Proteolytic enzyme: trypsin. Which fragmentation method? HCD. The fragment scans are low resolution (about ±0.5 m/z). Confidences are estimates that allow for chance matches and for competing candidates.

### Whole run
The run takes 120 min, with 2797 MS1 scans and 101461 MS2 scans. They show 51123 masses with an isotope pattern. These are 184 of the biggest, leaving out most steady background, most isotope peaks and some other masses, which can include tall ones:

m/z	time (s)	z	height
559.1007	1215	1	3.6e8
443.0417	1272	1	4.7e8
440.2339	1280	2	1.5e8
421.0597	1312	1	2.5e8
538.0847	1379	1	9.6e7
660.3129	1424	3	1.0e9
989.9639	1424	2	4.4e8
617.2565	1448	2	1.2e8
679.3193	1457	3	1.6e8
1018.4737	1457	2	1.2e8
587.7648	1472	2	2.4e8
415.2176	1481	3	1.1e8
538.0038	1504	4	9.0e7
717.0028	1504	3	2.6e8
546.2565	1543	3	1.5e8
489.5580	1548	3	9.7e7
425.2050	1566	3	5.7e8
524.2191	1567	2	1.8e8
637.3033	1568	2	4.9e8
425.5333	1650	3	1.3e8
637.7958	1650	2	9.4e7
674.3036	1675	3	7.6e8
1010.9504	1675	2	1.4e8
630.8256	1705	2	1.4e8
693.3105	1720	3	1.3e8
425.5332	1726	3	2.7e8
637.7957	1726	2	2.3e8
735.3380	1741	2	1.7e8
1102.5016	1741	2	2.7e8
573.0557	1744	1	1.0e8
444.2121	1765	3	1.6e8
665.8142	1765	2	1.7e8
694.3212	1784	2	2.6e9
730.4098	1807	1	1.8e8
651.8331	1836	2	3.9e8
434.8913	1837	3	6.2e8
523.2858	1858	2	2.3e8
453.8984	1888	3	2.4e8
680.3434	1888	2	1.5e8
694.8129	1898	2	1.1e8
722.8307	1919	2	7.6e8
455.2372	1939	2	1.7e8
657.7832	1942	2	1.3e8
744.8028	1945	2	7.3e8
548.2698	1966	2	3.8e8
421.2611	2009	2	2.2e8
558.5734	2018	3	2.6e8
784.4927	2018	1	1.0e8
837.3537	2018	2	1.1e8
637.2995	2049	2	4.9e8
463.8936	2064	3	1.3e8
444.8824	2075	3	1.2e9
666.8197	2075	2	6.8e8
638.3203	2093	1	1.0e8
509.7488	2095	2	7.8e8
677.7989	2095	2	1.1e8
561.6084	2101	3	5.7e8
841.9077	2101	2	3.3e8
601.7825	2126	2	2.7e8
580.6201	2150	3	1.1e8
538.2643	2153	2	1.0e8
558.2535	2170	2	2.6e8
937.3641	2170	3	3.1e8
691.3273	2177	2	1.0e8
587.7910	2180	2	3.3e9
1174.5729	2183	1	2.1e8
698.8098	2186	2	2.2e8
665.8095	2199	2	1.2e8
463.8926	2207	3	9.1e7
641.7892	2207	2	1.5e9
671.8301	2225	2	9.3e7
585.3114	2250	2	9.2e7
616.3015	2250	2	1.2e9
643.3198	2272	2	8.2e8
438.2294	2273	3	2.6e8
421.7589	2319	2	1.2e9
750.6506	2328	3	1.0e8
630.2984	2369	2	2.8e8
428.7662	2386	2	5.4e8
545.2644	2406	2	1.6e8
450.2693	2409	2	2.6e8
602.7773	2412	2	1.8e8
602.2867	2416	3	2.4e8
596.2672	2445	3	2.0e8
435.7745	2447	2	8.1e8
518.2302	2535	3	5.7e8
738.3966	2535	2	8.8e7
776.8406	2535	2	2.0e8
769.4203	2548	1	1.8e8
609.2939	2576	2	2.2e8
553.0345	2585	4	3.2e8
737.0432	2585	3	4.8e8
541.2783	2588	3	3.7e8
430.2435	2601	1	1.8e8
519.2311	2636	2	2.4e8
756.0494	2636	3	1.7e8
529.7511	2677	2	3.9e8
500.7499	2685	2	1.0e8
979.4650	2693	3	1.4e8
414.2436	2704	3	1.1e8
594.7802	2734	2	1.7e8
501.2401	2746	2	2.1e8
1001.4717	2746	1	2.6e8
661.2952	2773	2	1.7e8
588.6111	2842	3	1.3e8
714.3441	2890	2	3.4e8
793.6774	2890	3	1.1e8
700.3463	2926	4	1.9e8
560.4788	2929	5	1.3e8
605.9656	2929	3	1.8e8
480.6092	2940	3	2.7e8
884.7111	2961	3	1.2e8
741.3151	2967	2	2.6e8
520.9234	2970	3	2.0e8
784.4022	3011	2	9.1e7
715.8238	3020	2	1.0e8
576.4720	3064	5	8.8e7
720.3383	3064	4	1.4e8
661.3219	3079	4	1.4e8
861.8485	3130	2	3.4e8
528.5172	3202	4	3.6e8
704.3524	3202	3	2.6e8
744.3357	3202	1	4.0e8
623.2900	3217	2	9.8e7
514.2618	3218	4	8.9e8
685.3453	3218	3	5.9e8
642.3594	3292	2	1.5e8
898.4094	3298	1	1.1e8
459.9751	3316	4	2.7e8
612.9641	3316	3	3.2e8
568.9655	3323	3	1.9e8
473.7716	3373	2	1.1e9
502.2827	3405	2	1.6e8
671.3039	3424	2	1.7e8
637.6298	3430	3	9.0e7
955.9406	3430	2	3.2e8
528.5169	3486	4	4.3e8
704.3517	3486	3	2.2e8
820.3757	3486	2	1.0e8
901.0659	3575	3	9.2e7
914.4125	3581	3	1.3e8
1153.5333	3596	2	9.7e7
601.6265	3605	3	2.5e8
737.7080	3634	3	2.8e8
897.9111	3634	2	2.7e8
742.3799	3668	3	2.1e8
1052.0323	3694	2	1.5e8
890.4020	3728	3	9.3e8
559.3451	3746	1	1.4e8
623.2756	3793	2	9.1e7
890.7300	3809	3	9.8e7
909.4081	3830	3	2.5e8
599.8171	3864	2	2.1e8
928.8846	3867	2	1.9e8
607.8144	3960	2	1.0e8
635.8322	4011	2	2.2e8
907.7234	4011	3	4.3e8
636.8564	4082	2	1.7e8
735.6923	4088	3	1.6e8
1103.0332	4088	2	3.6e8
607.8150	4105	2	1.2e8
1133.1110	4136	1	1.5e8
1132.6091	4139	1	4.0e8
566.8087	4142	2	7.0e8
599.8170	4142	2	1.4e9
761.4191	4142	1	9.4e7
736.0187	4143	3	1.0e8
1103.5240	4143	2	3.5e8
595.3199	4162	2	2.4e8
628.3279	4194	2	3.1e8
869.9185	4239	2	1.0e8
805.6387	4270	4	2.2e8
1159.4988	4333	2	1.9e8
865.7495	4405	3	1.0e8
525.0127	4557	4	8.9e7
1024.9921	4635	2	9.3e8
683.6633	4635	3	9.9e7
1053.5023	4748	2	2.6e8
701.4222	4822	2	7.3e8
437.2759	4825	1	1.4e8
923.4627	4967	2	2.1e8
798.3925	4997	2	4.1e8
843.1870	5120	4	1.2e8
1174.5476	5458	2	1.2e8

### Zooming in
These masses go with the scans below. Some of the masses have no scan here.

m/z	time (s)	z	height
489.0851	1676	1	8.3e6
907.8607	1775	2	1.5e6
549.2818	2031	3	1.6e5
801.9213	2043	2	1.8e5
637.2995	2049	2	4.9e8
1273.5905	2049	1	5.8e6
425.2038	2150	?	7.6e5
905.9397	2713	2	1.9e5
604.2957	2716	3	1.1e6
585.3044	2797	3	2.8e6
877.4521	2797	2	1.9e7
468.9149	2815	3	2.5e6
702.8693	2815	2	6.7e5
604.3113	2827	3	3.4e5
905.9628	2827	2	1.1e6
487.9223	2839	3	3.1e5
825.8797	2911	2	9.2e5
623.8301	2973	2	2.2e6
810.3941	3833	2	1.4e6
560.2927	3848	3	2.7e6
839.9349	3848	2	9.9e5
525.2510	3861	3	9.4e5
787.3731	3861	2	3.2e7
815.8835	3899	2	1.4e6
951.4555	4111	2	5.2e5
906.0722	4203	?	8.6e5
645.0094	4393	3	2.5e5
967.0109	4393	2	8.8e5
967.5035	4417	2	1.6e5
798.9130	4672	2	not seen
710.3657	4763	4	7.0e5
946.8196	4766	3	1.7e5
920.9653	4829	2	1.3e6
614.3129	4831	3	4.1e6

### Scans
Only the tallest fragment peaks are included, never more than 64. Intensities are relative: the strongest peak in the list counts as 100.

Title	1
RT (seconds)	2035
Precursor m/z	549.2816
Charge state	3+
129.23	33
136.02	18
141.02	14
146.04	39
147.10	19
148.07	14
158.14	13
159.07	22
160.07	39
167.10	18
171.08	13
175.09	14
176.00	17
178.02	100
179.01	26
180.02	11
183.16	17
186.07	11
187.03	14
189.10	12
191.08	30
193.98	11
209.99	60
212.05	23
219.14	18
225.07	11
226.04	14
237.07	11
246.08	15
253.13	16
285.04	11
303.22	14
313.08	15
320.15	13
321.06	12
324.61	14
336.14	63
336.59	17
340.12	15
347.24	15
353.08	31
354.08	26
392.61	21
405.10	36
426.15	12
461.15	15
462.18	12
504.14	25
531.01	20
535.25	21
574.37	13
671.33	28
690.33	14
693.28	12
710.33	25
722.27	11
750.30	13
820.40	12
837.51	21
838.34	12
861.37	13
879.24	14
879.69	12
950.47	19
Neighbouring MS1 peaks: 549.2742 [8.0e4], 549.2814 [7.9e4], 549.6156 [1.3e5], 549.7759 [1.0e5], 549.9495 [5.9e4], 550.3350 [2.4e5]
Peak annotations: 129.23 is y1-H2O; 160.07 is y3(2+); 186.07 is y2-H2O; 226.04 is b2-H2O; 405.10 is y4; 504.14 is y5; 690.33 is y7; 710.33 is b6; 750.30 is b14(2+) or y14-H2O(2+); 837.51 is y8; 838.34 is y8 isotope
ID: KDH[+57.0215]SGQVFSVVSNGK
Confidence in the match: 50%
Not ruled out: [+57.0215]-KDHSGQVFSVVSNGK (10%); KD[+57.0215]HSGQVFSVVSNGK (10%)
Same sequence; the site is what is uncertain.

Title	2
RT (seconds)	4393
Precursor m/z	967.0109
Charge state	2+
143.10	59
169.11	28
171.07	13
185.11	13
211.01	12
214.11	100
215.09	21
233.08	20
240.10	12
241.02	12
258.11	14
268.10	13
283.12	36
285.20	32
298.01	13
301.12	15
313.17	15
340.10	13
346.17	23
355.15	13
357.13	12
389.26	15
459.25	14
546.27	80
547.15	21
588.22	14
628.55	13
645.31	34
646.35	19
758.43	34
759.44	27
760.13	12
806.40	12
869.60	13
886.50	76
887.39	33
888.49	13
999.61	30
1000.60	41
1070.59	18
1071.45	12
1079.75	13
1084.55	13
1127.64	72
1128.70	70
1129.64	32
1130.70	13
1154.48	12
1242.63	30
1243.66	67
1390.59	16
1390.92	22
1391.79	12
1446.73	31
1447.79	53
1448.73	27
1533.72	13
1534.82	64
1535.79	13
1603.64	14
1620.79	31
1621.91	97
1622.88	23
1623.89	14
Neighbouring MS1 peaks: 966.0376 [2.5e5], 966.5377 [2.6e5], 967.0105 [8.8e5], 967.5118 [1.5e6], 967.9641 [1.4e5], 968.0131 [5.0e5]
Peak annotations: 143.10 is b2; 214.11 is b3; 285.20 is a4; 313.17 is b4; 346.17 is y3; 459.25 is y4; 546.27 is y5; 547.15 is y5 isotope; 645.31 is y6; 646.35 is y6 isotope; 758.43 is y7; 806.40 is b9; 886.50 is y8; 887.39 is y8 isotope; 999.61 is y9; 1070.59 is y10; 1071.45 is y10 isotope; 1127.64 is y11; 1242.63 is y12; 1446.73 is y14; 1533.72 is y15; 1620.79 is y16
ID: AAAVSSGFDGAIQLVSLNGR
Confidence in the match: 99%

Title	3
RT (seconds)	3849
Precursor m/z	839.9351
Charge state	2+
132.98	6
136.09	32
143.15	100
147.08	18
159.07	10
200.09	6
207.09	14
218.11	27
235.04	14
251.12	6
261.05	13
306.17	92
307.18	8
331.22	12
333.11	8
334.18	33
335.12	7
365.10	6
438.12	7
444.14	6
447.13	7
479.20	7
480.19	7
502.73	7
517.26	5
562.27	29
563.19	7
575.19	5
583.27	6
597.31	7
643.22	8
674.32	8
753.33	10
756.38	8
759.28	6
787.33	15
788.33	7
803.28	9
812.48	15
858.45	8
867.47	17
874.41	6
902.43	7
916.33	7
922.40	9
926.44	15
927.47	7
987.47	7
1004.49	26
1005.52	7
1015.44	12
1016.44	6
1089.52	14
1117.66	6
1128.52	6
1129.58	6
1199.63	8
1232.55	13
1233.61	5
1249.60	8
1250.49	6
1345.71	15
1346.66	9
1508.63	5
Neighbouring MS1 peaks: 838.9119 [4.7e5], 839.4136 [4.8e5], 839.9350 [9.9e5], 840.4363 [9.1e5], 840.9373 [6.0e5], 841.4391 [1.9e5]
Peak annotations: 136.09 is imm(Y); 143.15 is a1; 147.08 is y1; 200.09 is y2-H2O; 218.11 is y2; 306.17 is a2; 331.22 is y3; 334.18 is b2; 447.13 is b3; 502.73 is y8(2+); 562.27 is b4; 563.19 is b4 isotope; 753.33 is y6; 812.48 is b6; 867.47 is y7; 926.44 is b7; 927.47 is b7 isotope; 987.47 is y8-NH3; 1004.49 is y8; 1005.52 is y8 isotope; 1089.52 is b8; 1117.66 is y9; 1232.55 is y10; 1233.61 is y10 isotope; 1249.60 is b9; 1250.49 is b9 isotope; 1345.71 is y11; 1346.66 is y11 isotope; 1508.63 is y12
ID: [+57.0215]-LYLDIHNYC[+57.0215]VLAK
Confidence in the match: 85%

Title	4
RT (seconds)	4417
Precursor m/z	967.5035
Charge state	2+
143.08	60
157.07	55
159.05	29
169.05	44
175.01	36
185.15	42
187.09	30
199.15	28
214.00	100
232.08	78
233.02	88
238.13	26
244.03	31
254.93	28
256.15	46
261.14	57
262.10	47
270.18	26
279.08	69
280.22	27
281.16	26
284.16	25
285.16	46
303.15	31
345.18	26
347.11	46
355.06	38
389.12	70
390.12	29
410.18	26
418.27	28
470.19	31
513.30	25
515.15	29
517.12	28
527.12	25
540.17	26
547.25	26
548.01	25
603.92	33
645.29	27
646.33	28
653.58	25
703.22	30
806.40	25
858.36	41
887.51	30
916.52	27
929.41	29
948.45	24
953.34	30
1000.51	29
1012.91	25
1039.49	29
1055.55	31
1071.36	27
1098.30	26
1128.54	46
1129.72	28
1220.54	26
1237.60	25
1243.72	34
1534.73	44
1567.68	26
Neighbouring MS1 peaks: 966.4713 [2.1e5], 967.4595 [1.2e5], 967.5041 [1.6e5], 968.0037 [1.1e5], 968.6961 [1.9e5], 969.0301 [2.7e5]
Compared with scan 2, this peptide measures about 0.99 Da heavier. Recurring here: scan 2's b2, b3 and b9.
Peak annotations: 143.08 is b2; 157.07 is y1-H2O; 175.01 is y1; 214.00 is b3; 232.08 is y2; 285.16 is a4; 347.11 is y3; 547.25 is y5; 646.33 is y6; 806.40 is b9; 887.51 is y8; 1000.51 is y9; 1128.54 is y11; 1129.72 is y11 isotope; 1243.72 is y12; 1534.73 is y15
ID: AAAVSSGFDGAIQLVSLN[+0.9840]GR
Confidence in the match: 98%

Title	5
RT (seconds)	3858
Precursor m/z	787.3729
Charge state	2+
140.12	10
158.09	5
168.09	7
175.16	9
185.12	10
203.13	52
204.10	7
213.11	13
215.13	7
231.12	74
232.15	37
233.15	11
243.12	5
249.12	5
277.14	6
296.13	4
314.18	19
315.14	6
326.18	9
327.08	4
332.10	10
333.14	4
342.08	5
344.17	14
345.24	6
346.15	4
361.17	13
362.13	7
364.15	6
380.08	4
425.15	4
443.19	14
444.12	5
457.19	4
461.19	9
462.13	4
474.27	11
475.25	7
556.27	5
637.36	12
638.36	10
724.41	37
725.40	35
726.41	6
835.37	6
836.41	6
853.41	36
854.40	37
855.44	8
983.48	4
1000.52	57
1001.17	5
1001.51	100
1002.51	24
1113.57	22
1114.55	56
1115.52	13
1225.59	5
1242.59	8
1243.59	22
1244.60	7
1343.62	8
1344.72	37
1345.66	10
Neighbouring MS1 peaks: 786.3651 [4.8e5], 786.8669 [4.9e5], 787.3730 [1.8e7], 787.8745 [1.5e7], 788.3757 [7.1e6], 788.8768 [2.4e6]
Peak annotations: 158.09 is y1-NH3; 175.16 is y1; 203.13 is a2; 213.11 is b2-H2O; 215.13 is y2-NH3; 231.12 is b2; 314.18 is b3-H2O; 332.10 is b3; 344.17 is y3-NH3; 361.17 is y3; 443.19 is b4-H2O; 444.12 is b4-H2O isotope; 457.19 is y4-NH3; 461.19 is b4; 474.27 is y4; 556.27 is b5-H2O; 637.36 is y5; 724.41 is y6; 835.37 is y7-H2O; 836.41 is y7-NH3; 853.41 is y7; 983.48 is y8-NH3; 1000.52 is y8; 1113.57 is y9; 1225.59 is y10-NH3; 1242.59 is y10; 1343.62 is y11
ID: TETELFESYIEGR
Confidence in the match: 99%

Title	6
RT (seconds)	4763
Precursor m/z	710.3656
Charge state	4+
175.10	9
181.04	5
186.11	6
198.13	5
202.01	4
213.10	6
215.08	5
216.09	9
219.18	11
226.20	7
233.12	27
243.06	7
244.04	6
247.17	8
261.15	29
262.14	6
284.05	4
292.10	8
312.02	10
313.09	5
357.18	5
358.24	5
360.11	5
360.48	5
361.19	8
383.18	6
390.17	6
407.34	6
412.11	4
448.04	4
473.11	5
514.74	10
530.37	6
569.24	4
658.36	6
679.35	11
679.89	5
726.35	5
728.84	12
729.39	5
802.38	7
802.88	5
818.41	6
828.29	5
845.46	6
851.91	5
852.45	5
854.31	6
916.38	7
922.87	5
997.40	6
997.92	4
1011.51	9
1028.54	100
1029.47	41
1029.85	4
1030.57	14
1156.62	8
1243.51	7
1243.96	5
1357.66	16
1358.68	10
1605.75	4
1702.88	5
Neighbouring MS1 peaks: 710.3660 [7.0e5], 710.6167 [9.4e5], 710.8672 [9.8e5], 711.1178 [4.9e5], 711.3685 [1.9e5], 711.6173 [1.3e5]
Peak annotations: 175.10 is y1; 233.12 is a2; 243.06 is b2-H2O; 261.15 is b2; 312.02 is y2; 360.11 is b3; 383.18 is y3; 514.74 is y8(2+); 530.37 is y4; 658.36 is y5; 679.35 is y11(2+); 728.84 is y12(2+); 802.38 is y13(2+); 818.41 is y6; 845.46 is b7; 851.91 is y14(2+); 997.40 is y16(2+); 1011.51 is y8-NH3 or b17(2+); 1028.54 is y8; 1029.47 is y8 isotope; 1156.62 is y9; 1243.51 is y10; 1357.66 is y11; 1358.68 is y11 isotope; 1702.88 is y14
ID: FLVLENEYQVFVNSKPIC[+57.0215]QFAHR
Confidence in the match: 99%

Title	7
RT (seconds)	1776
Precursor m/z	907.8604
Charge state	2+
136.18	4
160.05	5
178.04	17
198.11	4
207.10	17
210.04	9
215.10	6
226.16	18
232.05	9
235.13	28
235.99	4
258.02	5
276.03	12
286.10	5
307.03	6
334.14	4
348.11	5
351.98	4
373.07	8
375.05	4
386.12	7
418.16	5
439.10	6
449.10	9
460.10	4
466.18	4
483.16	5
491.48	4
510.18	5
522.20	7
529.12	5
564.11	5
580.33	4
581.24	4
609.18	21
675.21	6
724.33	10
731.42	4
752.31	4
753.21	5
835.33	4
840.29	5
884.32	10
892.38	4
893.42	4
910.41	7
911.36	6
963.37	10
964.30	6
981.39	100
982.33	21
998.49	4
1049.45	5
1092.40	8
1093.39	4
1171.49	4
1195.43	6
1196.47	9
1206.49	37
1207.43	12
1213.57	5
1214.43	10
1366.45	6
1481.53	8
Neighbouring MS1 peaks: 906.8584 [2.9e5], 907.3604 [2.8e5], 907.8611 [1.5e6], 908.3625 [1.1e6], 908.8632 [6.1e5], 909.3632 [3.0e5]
Peak annotations: 207.10 is a2; 235.13 is b2; 307.03 is y2; 334.14 is b3; 418.16 is y3-NH3; 449.10 is b4; 522.20 is y4; 609.18 is y5 or b5; 724.33 is y6; 884.32 is y7; 963.37 is y8-H2O; 981.39 is y8; 982.33 is y8 isotope; 1092.40 is y9-NH3; 1093.39 is y9-NH3 isotope; 1206.49 is y10; 1207.43 is y10 isotope; 1366.45 is y11; 1481.53 is y12
ID: YAVDC[+57.0215]PQPC[+57.0215]DSSQC[+57.0215]K
Confidence in the match: 99%

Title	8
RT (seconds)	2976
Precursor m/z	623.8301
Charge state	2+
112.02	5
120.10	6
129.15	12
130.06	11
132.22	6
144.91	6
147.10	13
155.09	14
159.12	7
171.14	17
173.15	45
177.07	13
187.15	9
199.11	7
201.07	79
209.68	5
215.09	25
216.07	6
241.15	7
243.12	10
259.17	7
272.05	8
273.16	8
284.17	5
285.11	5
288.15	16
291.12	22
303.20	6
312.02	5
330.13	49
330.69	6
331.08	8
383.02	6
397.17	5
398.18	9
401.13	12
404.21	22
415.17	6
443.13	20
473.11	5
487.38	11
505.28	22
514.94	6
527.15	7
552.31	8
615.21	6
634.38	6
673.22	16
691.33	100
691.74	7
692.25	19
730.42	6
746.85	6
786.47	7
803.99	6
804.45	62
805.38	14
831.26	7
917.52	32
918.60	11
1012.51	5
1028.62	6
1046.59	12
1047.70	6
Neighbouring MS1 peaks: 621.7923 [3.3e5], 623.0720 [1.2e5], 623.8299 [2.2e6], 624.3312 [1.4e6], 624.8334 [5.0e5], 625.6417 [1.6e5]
Peak annotations: 129.15 is y1-H2O; 147.10 is y1; 173.15 is a2; 201.07 is b2; 291.12 is y3; 312.02 is b3-H2O; 330.13 is b3; 404.21 is y4; 415.17 is a4; 443.13 is b4; 505.28 is y5; 634.38 is y6; 691.33 is y7; 786.47 is y8-H2O; 804.45 is y8; 805.38 is y8 isotope; 917.52 is y9; 918.60 is y9 isotope; 1028.62 is y10-H2O; 1046.59 is y10; 1047.70 is y10 isotope
ID: AEELLGETLGSK
Confidence in the match: 99%

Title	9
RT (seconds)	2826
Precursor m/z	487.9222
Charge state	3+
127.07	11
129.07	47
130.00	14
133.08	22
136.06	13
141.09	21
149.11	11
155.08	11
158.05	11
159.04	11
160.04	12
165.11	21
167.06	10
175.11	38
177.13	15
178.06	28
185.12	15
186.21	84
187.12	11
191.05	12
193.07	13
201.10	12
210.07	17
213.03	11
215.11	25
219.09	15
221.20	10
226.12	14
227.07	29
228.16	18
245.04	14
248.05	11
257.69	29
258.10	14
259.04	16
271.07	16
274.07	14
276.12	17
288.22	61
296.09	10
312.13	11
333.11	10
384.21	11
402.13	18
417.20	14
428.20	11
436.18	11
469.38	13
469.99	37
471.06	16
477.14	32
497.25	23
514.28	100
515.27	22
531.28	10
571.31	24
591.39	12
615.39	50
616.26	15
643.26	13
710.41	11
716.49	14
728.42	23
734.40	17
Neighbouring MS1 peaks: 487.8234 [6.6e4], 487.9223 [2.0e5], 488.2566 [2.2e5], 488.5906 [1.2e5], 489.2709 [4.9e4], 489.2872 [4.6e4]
Peak annotations: 167.06 is b2(2+); 175.11 is y1; 186.21 is b1; 288.22 is y2; 333.11 is b2; 417.20 is y3; 477.14 is b4; 497.25 is y4-NH3; 514.28 is y4; 515.27 is y4 isotope; 615.39 is y5; 616.26 is y5 isotope; 728.42 is y6; 734.40 is b6
ID: [+57.0215]-KFSGPC[+57.0215]ITPEIR
Confidence in the match: 70%
Not ruled out: K[+57.0215]FSGPC[+57.0215]ITPEIR (5%)
Same sequence; the site is what is uncertain.

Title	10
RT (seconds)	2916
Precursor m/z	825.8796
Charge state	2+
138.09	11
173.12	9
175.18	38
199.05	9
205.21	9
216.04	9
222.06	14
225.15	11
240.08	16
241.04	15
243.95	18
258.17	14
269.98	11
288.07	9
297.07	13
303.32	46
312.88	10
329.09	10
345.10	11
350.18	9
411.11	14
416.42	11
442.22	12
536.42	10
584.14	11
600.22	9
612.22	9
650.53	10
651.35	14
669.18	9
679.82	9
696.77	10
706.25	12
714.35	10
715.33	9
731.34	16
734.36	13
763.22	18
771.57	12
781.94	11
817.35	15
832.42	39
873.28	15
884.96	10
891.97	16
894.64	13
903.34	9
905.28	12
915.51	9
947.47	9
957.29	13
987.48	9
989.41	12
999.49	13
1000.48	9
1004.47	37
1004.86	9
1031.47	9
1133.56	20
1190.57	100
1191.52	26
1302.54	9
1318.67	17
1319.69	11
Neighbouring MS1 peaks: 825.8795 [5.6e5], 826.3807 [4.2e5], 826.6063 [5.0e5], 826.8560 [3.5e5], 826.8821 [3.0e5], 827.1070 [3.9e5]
Peak annotations: 175.18 is y1; 205.21 is b2; 416.42 is y3; 714.35 is y5-NH3; 731.34 is y5; 832.42 is y6; 903.34 is b9-NH3; 947.47 is y7; 987.48 is y8-NH3; 1004.47 is y8; 1133.56 is y9; 1190.57 is y10; 1191.52 is y10 isotope; 1318.67 is y11; 1319.69 is y11 isotope
ID: FGQQGEGDTWEQLR
Confidence in the match: 99%

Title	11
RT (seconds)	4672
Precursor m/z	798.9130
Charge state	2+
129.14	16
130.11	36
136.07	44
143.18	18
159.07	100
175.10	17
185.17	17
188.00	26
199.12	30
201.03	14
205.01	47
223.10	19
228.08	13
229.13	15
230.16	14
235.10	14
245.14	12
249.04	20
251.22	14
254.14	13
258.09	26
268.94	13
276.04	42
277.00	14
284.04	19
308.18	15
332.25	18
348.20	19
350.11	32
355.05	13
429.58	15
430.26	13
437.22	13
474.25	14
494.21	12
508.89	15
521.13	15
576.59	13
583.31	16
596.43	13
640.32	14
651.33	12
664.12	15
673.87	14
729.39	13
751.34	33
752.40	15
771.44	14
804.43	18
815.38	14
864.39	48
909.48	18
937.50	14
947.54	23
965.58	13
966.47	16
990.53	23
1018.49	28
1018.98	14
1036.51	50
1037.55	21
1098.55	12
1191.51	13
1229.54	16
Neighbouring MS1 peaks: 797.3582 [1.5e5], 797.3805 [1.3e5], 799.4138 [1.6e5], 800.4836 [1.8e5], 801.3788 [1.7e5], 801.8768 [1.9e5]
Peak annotations: 159.07 is imm(W); 205.01 is y1; 223.10 is a2; 251.22 is b2; 258.09 is y2-H2O; 276.04 is y2; 350.11 is b3; 437.22 is b4; 751.34 is b7; 752.40 is b7 isotope; 864.39 is b8; 965.58 is b9; 1018.49 is b10-H2O; 1036.51 is b10; 1037.55 is b10 isotope; 1229.54 is y11-H2O
ID: HIVSEQGITAWVAW
Confidence in the match: 99%

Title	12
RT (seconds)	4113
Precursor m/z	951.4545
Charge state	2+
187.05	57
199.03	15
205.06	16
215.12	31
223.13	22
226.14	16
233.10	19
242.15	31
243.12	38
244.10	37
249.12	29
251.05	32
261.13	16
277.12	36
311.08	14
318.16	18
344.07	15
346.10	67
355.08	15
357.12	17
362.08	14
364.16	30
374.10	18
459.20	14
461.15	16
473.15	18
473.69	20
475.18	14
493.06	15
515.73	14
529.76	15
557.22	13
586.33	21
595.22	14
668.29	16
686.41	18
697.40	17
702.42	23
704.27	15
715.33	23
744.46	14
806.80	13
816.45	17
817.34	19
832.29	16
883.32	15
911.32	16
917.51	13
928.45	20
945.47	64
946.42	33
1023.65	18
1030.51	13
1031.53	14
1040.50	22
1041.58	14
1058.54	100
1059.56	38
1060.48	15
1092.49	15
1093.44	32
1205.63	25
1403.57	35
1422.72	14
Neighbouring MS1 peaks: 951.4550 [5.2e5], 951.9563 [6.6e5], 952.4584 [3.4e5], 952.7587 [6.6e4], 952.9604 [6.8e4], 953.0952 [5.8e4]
Peak annotations: 187.05 is y2-H2O; 205.06 is y2; 242.15 is b2; 318.16 is y3; 357.12 is b3; 529.76 is b9(2+); 586.33 is b5; 697.40 is b6-H2O or y6; 715.33 is b6; 816.45 is b7; 917.51 is a8; 928.45 is b8-NH3; 945.47 is b8; 946.42 is b8 isotope; 1030.51 is a9; 1040.50 is b9-H2O; 1041.58 is b9-H2O isotope; 1058.54 is b9; 1059.56 is b9 isotope; 1205.63 is b10
ID: LQDKTETELFESYIEG
Confidence in the match: 99%

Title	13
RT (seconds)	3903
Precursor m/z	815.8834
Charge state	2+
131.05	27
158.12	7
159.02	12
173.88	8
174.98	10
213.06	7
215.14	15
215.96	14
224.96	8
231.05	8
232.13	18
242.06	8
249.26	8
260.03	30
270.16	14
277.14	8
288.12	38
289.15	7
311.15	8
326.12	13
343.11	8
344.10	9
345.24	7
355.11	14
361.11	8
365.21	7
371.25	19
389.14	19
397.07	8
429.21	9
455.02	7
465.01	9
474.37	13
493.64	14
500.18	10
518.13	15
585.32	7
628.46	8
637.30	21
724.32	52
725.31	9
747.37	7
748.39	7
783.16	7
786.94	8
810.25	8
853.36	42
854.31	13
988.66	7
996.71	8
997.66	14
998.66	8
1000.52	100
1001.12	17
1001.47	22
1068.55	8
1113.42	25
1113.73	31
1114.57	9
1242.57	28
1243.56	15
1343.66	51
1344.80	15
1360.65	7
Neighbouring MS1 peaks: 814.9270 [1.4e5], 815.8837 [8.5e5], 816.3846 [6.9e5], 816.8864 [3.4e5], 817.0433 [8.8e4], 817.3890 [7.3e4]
Compared with scan 5, the neutral mass is about 57.02 Da heavier. The peaks in common include that scan's y4, y5, y6, y7, y8, y9, y10 and y11. Shifted by that mass: that scan's b2 to 288.12, b3 to 389.14, b4 to 518.13.
Peak annotations: 131.05 is a1; 158.12 is y1-NH3; 159.02 is b1; 174.98 is y1; 215.14 is y2-NH3; 232.13 is y2; 260.03 is a2; 270.16 is b2-H2O; 288.12 is b2; 343.11 is y3-H2O; 344.10 is y3-NH3; 361.11 is a3 or y3; 371.25 is b3-H2O; 389.14 is b3; 474.37 is y4; 500.18 is b4-H2O; 518.13 is b4; 637.30 is y5; 724.32 is y6; 725.31 is y6 isotope; 853.36 is y7; 854.31 is y7 isotope; 1000.52 is y8; 1113.73 is y9; 1114.57 is y9 isotope; 1242.57 is y10; 1243.56 is y10 isotope; 1343.66 is y11; 1344.80 is y11 isotope
ID: [+57.0215]-TETELFESYIEGR
Confidence in the match: 80%
Not ruled out: TE[+57.0215]TELFESYIEGR (5%)
Same sequence; the site is what is uncertain.

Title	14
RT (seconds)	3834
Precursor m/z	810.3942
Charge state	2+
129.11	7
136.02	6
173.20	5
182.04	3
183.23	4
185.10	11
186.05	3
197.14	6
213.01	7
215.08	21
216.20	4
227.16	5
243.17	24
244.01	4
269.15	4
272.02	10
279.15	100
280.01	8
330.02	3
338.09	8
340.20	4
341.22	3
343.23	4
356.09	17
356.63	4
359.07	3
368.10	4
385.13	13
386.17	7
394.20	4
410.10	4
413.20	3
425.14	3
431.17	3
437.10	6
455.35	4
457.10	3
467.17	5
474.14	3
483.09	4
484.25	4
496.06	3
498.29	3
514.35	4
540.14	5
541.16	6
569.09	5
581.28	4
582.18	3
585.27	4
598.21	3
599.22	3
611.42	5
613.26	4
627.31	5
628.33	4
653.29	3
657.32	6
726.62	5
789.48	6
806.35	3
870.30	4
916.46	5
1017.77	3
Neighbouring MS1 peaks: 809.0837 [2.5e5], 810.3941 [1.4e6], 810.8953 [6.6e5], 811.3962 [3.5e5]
Peak annotations: 136.02 is imm(Y); 182.04 is y1; 215.08 is a2; 243.17 is b2; 279.15 is y2; 338.09 is b3-H2O; 356.09 is b3; 394.20 is y3; 455.35 is b4; 484.25 is a5; 627.31 is b6
ID: EILVGDVGQTVDDPY
Confidence in the match: 99%

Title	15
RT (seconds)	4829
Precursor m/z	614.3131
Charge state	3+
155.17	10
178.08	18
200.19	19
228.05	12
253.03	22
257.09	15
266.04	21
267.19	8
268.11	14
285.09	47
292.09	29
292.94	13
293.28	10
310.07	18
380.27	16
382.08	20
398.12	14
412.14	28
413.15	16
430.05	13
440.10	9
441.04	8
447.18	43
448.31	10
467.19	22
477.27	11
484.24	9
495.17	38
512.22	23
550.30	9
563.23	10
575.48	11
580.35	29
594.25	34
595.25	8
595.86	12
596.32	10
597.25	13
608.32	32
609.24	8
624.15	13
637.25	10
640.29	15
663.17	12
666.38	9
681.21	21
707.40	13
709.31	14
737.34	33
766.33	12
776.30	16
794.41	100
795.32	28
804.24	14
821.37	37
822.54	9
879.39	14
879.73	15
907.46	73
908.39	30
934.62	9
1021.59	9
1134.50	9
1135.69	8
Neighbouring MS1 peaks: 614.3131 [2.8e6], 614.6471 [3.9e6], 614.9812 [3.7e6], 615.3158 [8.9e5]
Peak annotations: 292.09 is y2-H2O; 310.07 is y2; 447.18 is y3; 448.31 is y3 isotope; 495.17 is b4; 594.25 is y4; 595.25 is y4 isotope; 608.32 is b5; 609.24 is b5 isotope; 707.40 is y5; 709.31 is a6; 737.34 is b6; 766.33 is b13(2+) or a7; 776.30 is b7-H2O; 794.41 is b7; 795.32 is b7 isotope; 821.37 is y6; 822.54 is y6 isotope; 907.46 is b8; 908.39 is b8 isotope; 1134.50 is b10; 1135.69 is b10 isotope
ID: LEDHLEGIINIFHQY
Confidence in the match: 99%

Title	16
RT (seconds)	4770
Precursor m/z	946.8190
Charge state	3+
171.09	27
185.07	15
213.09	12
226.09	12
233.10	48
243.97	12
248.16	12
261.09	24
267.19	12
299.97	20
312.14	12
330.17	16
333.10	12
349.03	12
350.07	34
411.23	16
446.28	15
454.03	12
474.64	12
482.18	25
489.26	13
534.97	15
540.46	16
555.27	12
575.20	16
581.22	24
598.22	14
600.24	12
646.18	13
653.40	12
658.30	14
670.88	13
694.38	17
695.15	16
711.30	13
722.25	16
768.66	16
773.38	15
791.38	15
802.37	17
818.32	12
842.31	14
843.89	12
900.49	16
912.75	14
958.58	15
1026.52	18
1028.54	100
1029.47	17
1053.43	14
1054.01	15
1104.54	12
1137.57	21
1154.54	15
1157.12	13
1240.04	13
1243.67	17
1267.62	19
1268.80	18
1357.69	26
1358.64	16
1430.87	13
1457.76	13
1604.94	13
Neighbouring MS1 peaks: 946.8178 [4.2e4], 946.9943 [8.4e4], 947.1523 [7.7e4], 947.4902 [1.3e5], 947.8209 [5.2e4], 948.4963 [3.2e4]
The same neutral mass as scan 6, in a different charge state and at about the same time. Recurring here: scan 6's b2, y2, y5, y6, y8, y10, y11 and y13(2+).
Peak annotations: 233.10 is a2; 261.09 is b2; 312.14 is y2; 658.30 is y5; 802.37 is y13(2+); 818.32 is y6; 842.31 is b14(2+); 1028.54 is y8; 1029.47 is y8 isotope; 1240.04 is y20(2+); 1243.67 is y10; 1357.69 is y11; 1358.64 is y11 isotope
ID: FLVLENEYQVFVNSKPIC[+57.0215]QFAHR
Confidence in the match: 90%

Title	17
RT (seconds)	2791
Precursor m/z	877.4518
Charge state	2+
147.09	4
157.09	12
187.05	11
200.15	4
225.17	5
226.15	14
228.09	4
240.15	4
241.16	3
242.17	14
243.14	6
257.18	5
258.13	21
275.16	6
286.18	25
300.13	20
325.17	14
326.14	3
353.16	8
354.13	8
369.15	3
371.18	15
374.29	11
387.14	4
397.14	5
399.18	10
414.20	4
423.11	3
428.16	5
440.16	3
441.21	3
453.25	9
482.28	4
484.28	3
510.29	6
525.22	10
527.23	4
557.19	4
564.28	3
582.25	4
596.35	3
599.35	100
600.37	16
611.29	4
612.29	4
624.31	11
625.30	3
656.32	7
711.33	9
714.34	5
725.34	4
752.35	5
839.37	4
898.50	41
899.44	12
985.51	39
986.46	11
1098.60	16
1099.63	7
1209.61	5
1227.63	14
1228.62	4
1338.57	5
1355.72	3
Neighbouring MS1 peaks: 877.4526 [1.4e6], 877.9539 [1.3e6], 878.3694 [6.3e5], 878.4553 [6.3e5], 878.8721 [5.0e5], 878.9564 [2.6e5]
Peak annotations: 147.09 is y1; 157.09 is b2; 257.18 is y2-H2O; 258.13 is a3 or y2-NH3; 275.16 is y2; 286.18 is b3; 371.18 is a4; 374.29 is y3; 399.18 is b4; 510.29 is b5-NH3; 527.23 is b5; 582.25 is y5-NH3; 599.35 is y5; 600.37 is y5 isotope; 656.32 is b6; 714.34 is y6; 752.35 is b7-NH3; 839.37 is b8-NH3; 898.50 is y8; 899.44 is y8 isotope; 985.51 is y9; 986.46 is y9 isotope; 1098.60 is y10; 1099.63 is y10 isotope; 1209.61 is y11-H2O; 1227.63 is y11; 1228.62 is y11 isotope; 1338.57 is y12-NH3; 1355.72 is y12
ID: VGELQELSPSDPQVQK
Confidence in the match: 99%

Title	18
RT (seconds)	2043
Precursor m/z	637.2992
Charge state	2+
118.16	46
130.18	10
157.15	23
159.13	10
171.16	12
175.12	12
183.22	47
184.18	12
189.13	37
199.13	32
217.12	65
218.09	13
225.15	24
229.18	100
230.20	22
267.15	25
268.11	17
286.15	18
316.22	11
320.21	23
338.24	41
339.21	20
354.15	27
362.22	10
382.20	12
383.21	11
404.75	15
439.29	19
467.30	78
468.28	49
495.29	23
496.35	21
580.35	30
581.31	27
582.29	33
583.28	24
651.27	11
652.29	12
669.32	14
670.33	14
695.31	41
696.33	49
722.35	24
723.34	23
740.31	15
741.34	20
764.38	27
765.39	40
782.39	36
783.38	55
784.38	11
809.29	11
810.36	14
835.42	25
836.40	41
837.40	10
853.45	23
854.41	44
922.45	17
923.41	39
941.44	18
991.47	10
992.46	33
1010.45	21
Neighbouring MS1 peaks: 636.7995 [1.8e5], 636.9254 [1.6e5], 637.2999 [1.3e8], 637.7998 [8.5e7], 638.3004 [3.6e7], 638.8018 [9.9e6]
Peak annotations: 118.16 is y1; 183.22 is b2-H2O; 229.18 is y2-H2O; 316.22 is y3-H2O; 320.21 is b3-H2O; 338.24 is b3; 439.29 is a4; 467.30 is b4; 580.35 is b5; 695.31 is b6; 764.38 is b7-H2O; 782.39 is b7; 835.42 is b8-H2O; 853.45 is b8; 922.45 is b9-H2O
ID: ISHELDSASSEV
Confidence in the match: 99%

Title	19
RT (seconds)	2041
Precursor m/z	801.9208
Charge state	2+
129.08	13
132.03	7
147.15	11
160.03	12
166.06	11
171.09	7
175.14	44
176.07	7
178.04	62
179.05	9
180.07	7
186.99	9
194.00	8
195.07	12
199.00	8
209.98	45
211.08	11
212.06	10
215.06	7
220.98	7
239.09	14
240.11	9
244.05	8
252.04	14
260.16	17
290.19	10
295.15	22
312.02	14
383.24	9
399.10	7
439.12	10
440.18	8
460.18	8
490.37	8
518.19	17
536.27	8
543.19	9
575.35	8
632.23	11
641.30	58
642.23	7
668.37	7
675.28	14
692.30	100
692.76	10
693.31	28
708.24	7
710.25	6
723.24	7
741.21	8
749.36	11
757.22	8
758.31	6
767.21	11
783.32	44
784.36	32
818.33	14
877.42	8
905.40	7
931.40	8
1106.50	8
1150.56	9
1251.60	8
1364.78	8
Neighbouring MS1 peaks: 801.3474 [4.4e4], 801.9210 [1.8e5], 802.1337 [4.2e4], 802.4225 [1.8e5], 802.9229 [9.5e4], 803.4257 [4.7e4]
Peak annotations: 129.08 is y1-H2O; 147.15 is y1; 220.98 is b2-H2O; 239.09 is b2; 260.16 is y2; 439.12 is y8(2+); 460.18 is y4; 536.27 is b5-H2O; 575.35 is y5; 708.24 is b7-H2O; 877.42 is y8; 931.40 is y9-NH3; 1150.56 is y11; 1251.60 is y12; 1364.78 is y13
ID: HTLTTTASSQDVTLK
Confidence in the match: 90%

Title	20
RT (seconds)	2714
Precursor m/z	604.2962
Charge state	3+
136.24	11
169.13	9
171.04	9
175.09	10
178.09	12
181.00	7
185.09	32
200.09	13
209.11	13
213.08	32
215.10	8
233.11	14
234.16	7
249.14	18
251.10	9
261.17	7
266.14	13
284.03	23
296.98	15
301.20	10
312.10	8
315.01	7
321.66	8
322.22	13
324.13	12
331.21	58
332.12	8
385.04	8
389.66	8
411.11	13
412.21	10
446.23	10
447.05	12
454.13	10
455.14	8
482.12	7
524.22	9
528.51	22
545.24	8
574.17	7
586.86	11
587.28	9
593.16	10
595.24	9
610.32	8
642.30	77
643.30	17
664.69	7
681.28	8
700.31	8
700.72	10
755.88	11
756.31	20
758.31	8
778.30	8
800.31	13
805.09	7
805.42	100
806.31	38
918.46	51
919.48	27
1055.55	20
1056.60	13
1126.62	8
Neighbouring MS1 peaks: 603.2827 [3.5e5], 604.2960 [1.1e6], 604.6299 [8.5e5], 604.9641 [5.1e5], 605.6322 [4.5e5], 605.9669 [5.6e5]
Peak annotations: 175.09 is y1; 185.09 is a2; 213.08 is b2; 215.10 is y2-NH3; 266.14 is b3-H2O; 284.03 is b3; 321.66 is y6(2+); 331.21 is y3; 446.23 is y4; 447.05 is b9(2+); 528.51 is y9(2+); 545.24 is y5; 642.30 is y6; 643.30 is y6 isotope; 664.69 is y12(2+); 700.72 is y13(2+); 756.31 is b8; 800.31 is y15(2+); 805.42 is y7; 806.31 is y7 isotope; 918.46 is y8; 919.48 is y8 isotope; 1055.55 is y9; 1056.60 is y9 isotope; 1126.62 is y10
ID: DPAQASDAHIYPVDVGR
Confidence in the match: 99%

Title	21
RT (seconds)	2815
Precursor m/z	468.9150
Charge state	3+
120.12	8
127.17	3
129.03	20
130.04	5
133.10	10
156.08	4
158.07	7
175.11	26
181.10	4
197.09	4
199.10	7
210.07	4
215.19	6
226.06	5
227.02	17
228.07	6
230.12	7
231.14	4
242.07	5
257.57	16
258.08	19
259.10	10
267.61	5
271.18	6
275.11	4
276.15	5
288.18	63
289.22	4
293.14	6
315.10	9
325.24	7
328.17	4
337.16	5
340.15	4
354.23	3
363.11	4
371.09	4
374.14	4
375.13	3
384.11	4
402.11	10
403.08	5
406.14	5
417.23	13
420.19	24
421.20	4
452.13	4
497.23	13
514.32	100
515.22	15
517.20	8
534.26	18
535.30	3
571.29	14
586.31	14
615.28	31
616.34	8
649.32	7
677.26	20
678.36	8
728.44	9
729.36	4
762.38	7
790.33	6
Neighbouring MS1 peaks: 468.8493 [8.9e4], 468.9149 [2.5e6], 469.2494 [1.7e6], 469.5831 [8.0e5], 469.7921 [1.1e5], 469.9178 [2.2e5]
Peak annotations: 120.12 is imm(F); 158.07 is y1-NH3; 175.11 is y1; 257.57 is y4(2+); 271.18 is y2-NH3; 276.15 is b2; 288.18 is y2; 363.11 is b3; 402.11 is b4-H2O; 417.23 is y3; 420.19 is b4; 421.20 is b4 isotope; 497.23 is y4-NH3; 514.32 is y4; 515.22 is y4 isotope; 517.20 is b5; 615.28 is y5; 616.34 is y5 isotope; 677.26 is b6; 678.36 is b6 isotope; 728.44 is y6; 729.36 is y6 isotope; 790.33 is b7
ID: KFSGPC[+57.0215]ITPEIR
Confidence in the match: 99%

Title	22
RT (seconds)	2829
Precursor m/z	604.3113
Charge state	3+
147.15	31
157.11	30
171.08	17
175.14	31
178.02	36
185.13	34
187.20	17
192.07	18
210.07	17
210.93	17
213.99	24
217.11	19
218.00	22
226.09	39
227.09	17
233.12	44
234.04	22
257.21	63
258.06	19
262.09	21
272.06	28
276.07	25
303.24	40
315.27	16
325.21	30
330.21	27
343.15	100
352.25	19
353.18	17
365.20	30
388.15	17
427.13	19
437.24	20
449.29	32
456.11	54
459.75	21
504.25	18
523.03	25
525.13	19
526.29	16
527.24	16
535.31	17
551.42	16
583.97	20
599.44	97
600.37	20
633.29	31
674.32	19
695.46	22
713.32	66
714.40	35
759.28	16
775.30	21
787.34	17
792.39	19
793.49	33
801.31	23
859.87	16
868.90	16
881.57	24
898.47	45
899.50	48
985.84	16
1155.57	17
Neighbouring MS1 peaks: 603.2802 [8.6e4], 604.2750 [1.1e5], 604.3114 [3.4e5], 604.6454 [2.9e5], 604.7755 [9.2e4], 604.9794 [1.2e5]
Relative to scan 17, this peptide measures about 57.02 Da heavier. Recurring here: scan 17's y1, y5, y6 and y8. Moved by the same mass: scan 17's b2 to 213.99, b3 to 343.15, b4 to 456.11, b6 to 713.32.
Peak annotations: 147.15 is y1; 157.11 is b1; 213.99 is b2; 257.21 is y2-H2O; 315.27 is a3; 325.21 is b3-H2O; 343.15 is b3; 456.11 is b4; 599.44 is y5; 600.37 is y5 isotope; 713.32 is b6; 714.40 is y6; 801.31 is y7; 898.47 is y8
ID: [+57.0215]-VGELQELSPSDPQVQK
Confidence in the match: 85%

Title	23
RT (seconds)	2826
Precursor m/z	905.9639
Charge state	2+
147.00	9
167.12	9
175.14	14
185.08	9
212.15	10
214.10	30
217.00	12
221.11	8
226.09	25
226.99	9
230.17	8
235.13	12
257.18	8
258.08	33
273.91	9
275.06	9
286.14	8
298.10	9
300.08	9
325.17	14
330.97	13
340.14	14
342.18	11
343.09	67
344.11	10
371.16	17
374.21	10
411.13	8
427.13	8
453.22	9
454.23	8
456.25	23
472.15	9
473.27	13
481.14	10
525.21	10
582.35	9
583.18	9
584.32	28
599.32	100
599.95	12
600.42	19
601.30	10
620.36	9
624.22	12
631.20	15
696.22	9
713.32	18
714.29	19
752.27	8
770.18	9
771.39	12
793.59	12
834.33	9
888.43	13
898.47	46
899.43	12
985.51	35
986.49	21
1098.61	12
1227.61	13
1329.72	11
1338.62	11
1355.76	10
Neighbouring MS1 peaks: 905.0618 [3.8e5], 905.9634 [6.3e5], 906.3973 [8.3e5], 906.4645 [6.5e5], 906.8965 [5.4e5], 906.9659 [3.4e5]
The same neutral mass as scan 22, at another charge and at about the same time. The peaks in common include that scan's b2, b3, b4, b6, y1, y5, y6 and y8.
Peak annotations: 147.00 is y1; 214.10 is b2; 257.18 is y2-H2O; 258.08 is y2-NH3; 275.06 is y2; 325.17 is b3-H2O; 343.09 is b3; 374.21 is y3; 456.25 is b4; 582.35 is y5-NH3; 584.32 is b5; 599.32 is y5; 696.22 is b6-NH3; 713.32 is b6; 714.29 is y6; 898.47 is y8; 899.43 is y8 isotope; 985.51 is y9; 986.49 is y9 isotope; 1098.61 is y10; 1227.61 is y11; 1338.62 is y12-NH3; 1355.76 is y12
ID: [+57.0215]-VGELQELSPSDPQVQK
Confidence in the match: 75%

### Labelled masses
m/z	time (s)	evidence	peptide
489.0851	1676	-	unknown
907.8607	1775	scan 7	YAVDC[+57.0215]PQPC[+57.0215]DSSQC[+57.0215]K
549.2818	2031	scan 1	KDH[+57.0215]SGQVFSVVSNGK (uncertain)
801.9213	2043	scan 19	HTLTTTASSQDVTLK
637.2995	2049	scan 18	ISHELDSASSEV
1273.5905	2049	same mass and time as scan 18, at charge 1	ISHELDSASSEV
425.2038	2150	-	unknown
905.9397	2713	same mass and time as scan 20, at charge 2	DPAQASDAHIYPVDVGR
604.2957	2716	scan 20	DPAQASDAHIYPVDVGR
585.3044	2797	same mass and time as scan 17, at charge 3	VGELQELSPSDPQVQK
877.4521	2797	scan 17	VGELQELSPSDPQVQK
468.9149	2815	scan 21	KFSGPC[+57.0215]ITPEIR
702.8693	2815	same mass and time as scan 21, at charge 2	KFSGPC[+57.0215]ITPEIR
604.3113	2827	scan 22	[+57.0215]-VGELQELSPSDPQVQK
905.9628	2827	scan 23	[+57.0215]-VGELQELSPSDPQVQK (uncertain)
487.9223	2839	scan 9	[+57.0215]-KFSGPC[+57.0215]ITPEIR (uncertain)
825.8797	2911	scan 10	FGQQGEGDTWEQLR
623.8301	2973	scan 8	AEELLGETLGSK
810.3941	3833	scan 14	EILVGDVGQTVDDPY
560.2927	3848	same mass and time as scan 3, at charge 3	[+57.0215]-LYLDIHNYC[+57.0215]VLAK
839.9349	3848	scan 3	[+57.0215]-LYLDIHNYC[+57.0215]VLAK
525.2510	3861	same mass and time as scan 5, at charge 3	TETELFESYIEGR
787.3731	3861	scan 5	TETELFESYIEGR
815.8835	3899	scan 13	[+57.0215]-TETELFESYIEGR (site uncertain)
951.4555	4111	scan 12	LQDKTETELFESYIEG
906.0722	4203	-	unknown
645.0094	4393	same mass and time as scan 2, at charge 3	AAAVSSGFDGAIQLVSLNGR
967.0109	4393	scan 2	AAAVSSGFDGAIQLVSLNGR
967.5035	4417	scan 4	AAAVSSGFDGAIQLVSLN[+0.9840]GR
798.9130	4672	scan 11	HIVSEQGITAWVAW
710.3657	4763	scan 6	FLVLENEYQVFVNSKPIC[+57.0215]QFAHR
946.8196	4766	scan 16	FLVLENEYQVFVNSKPIC[+57.0215]QFAHR
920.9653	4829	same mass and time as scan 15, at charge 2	LEDHLEGIINIFHQY
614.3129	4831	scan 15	LEDHLEGIINIFHQY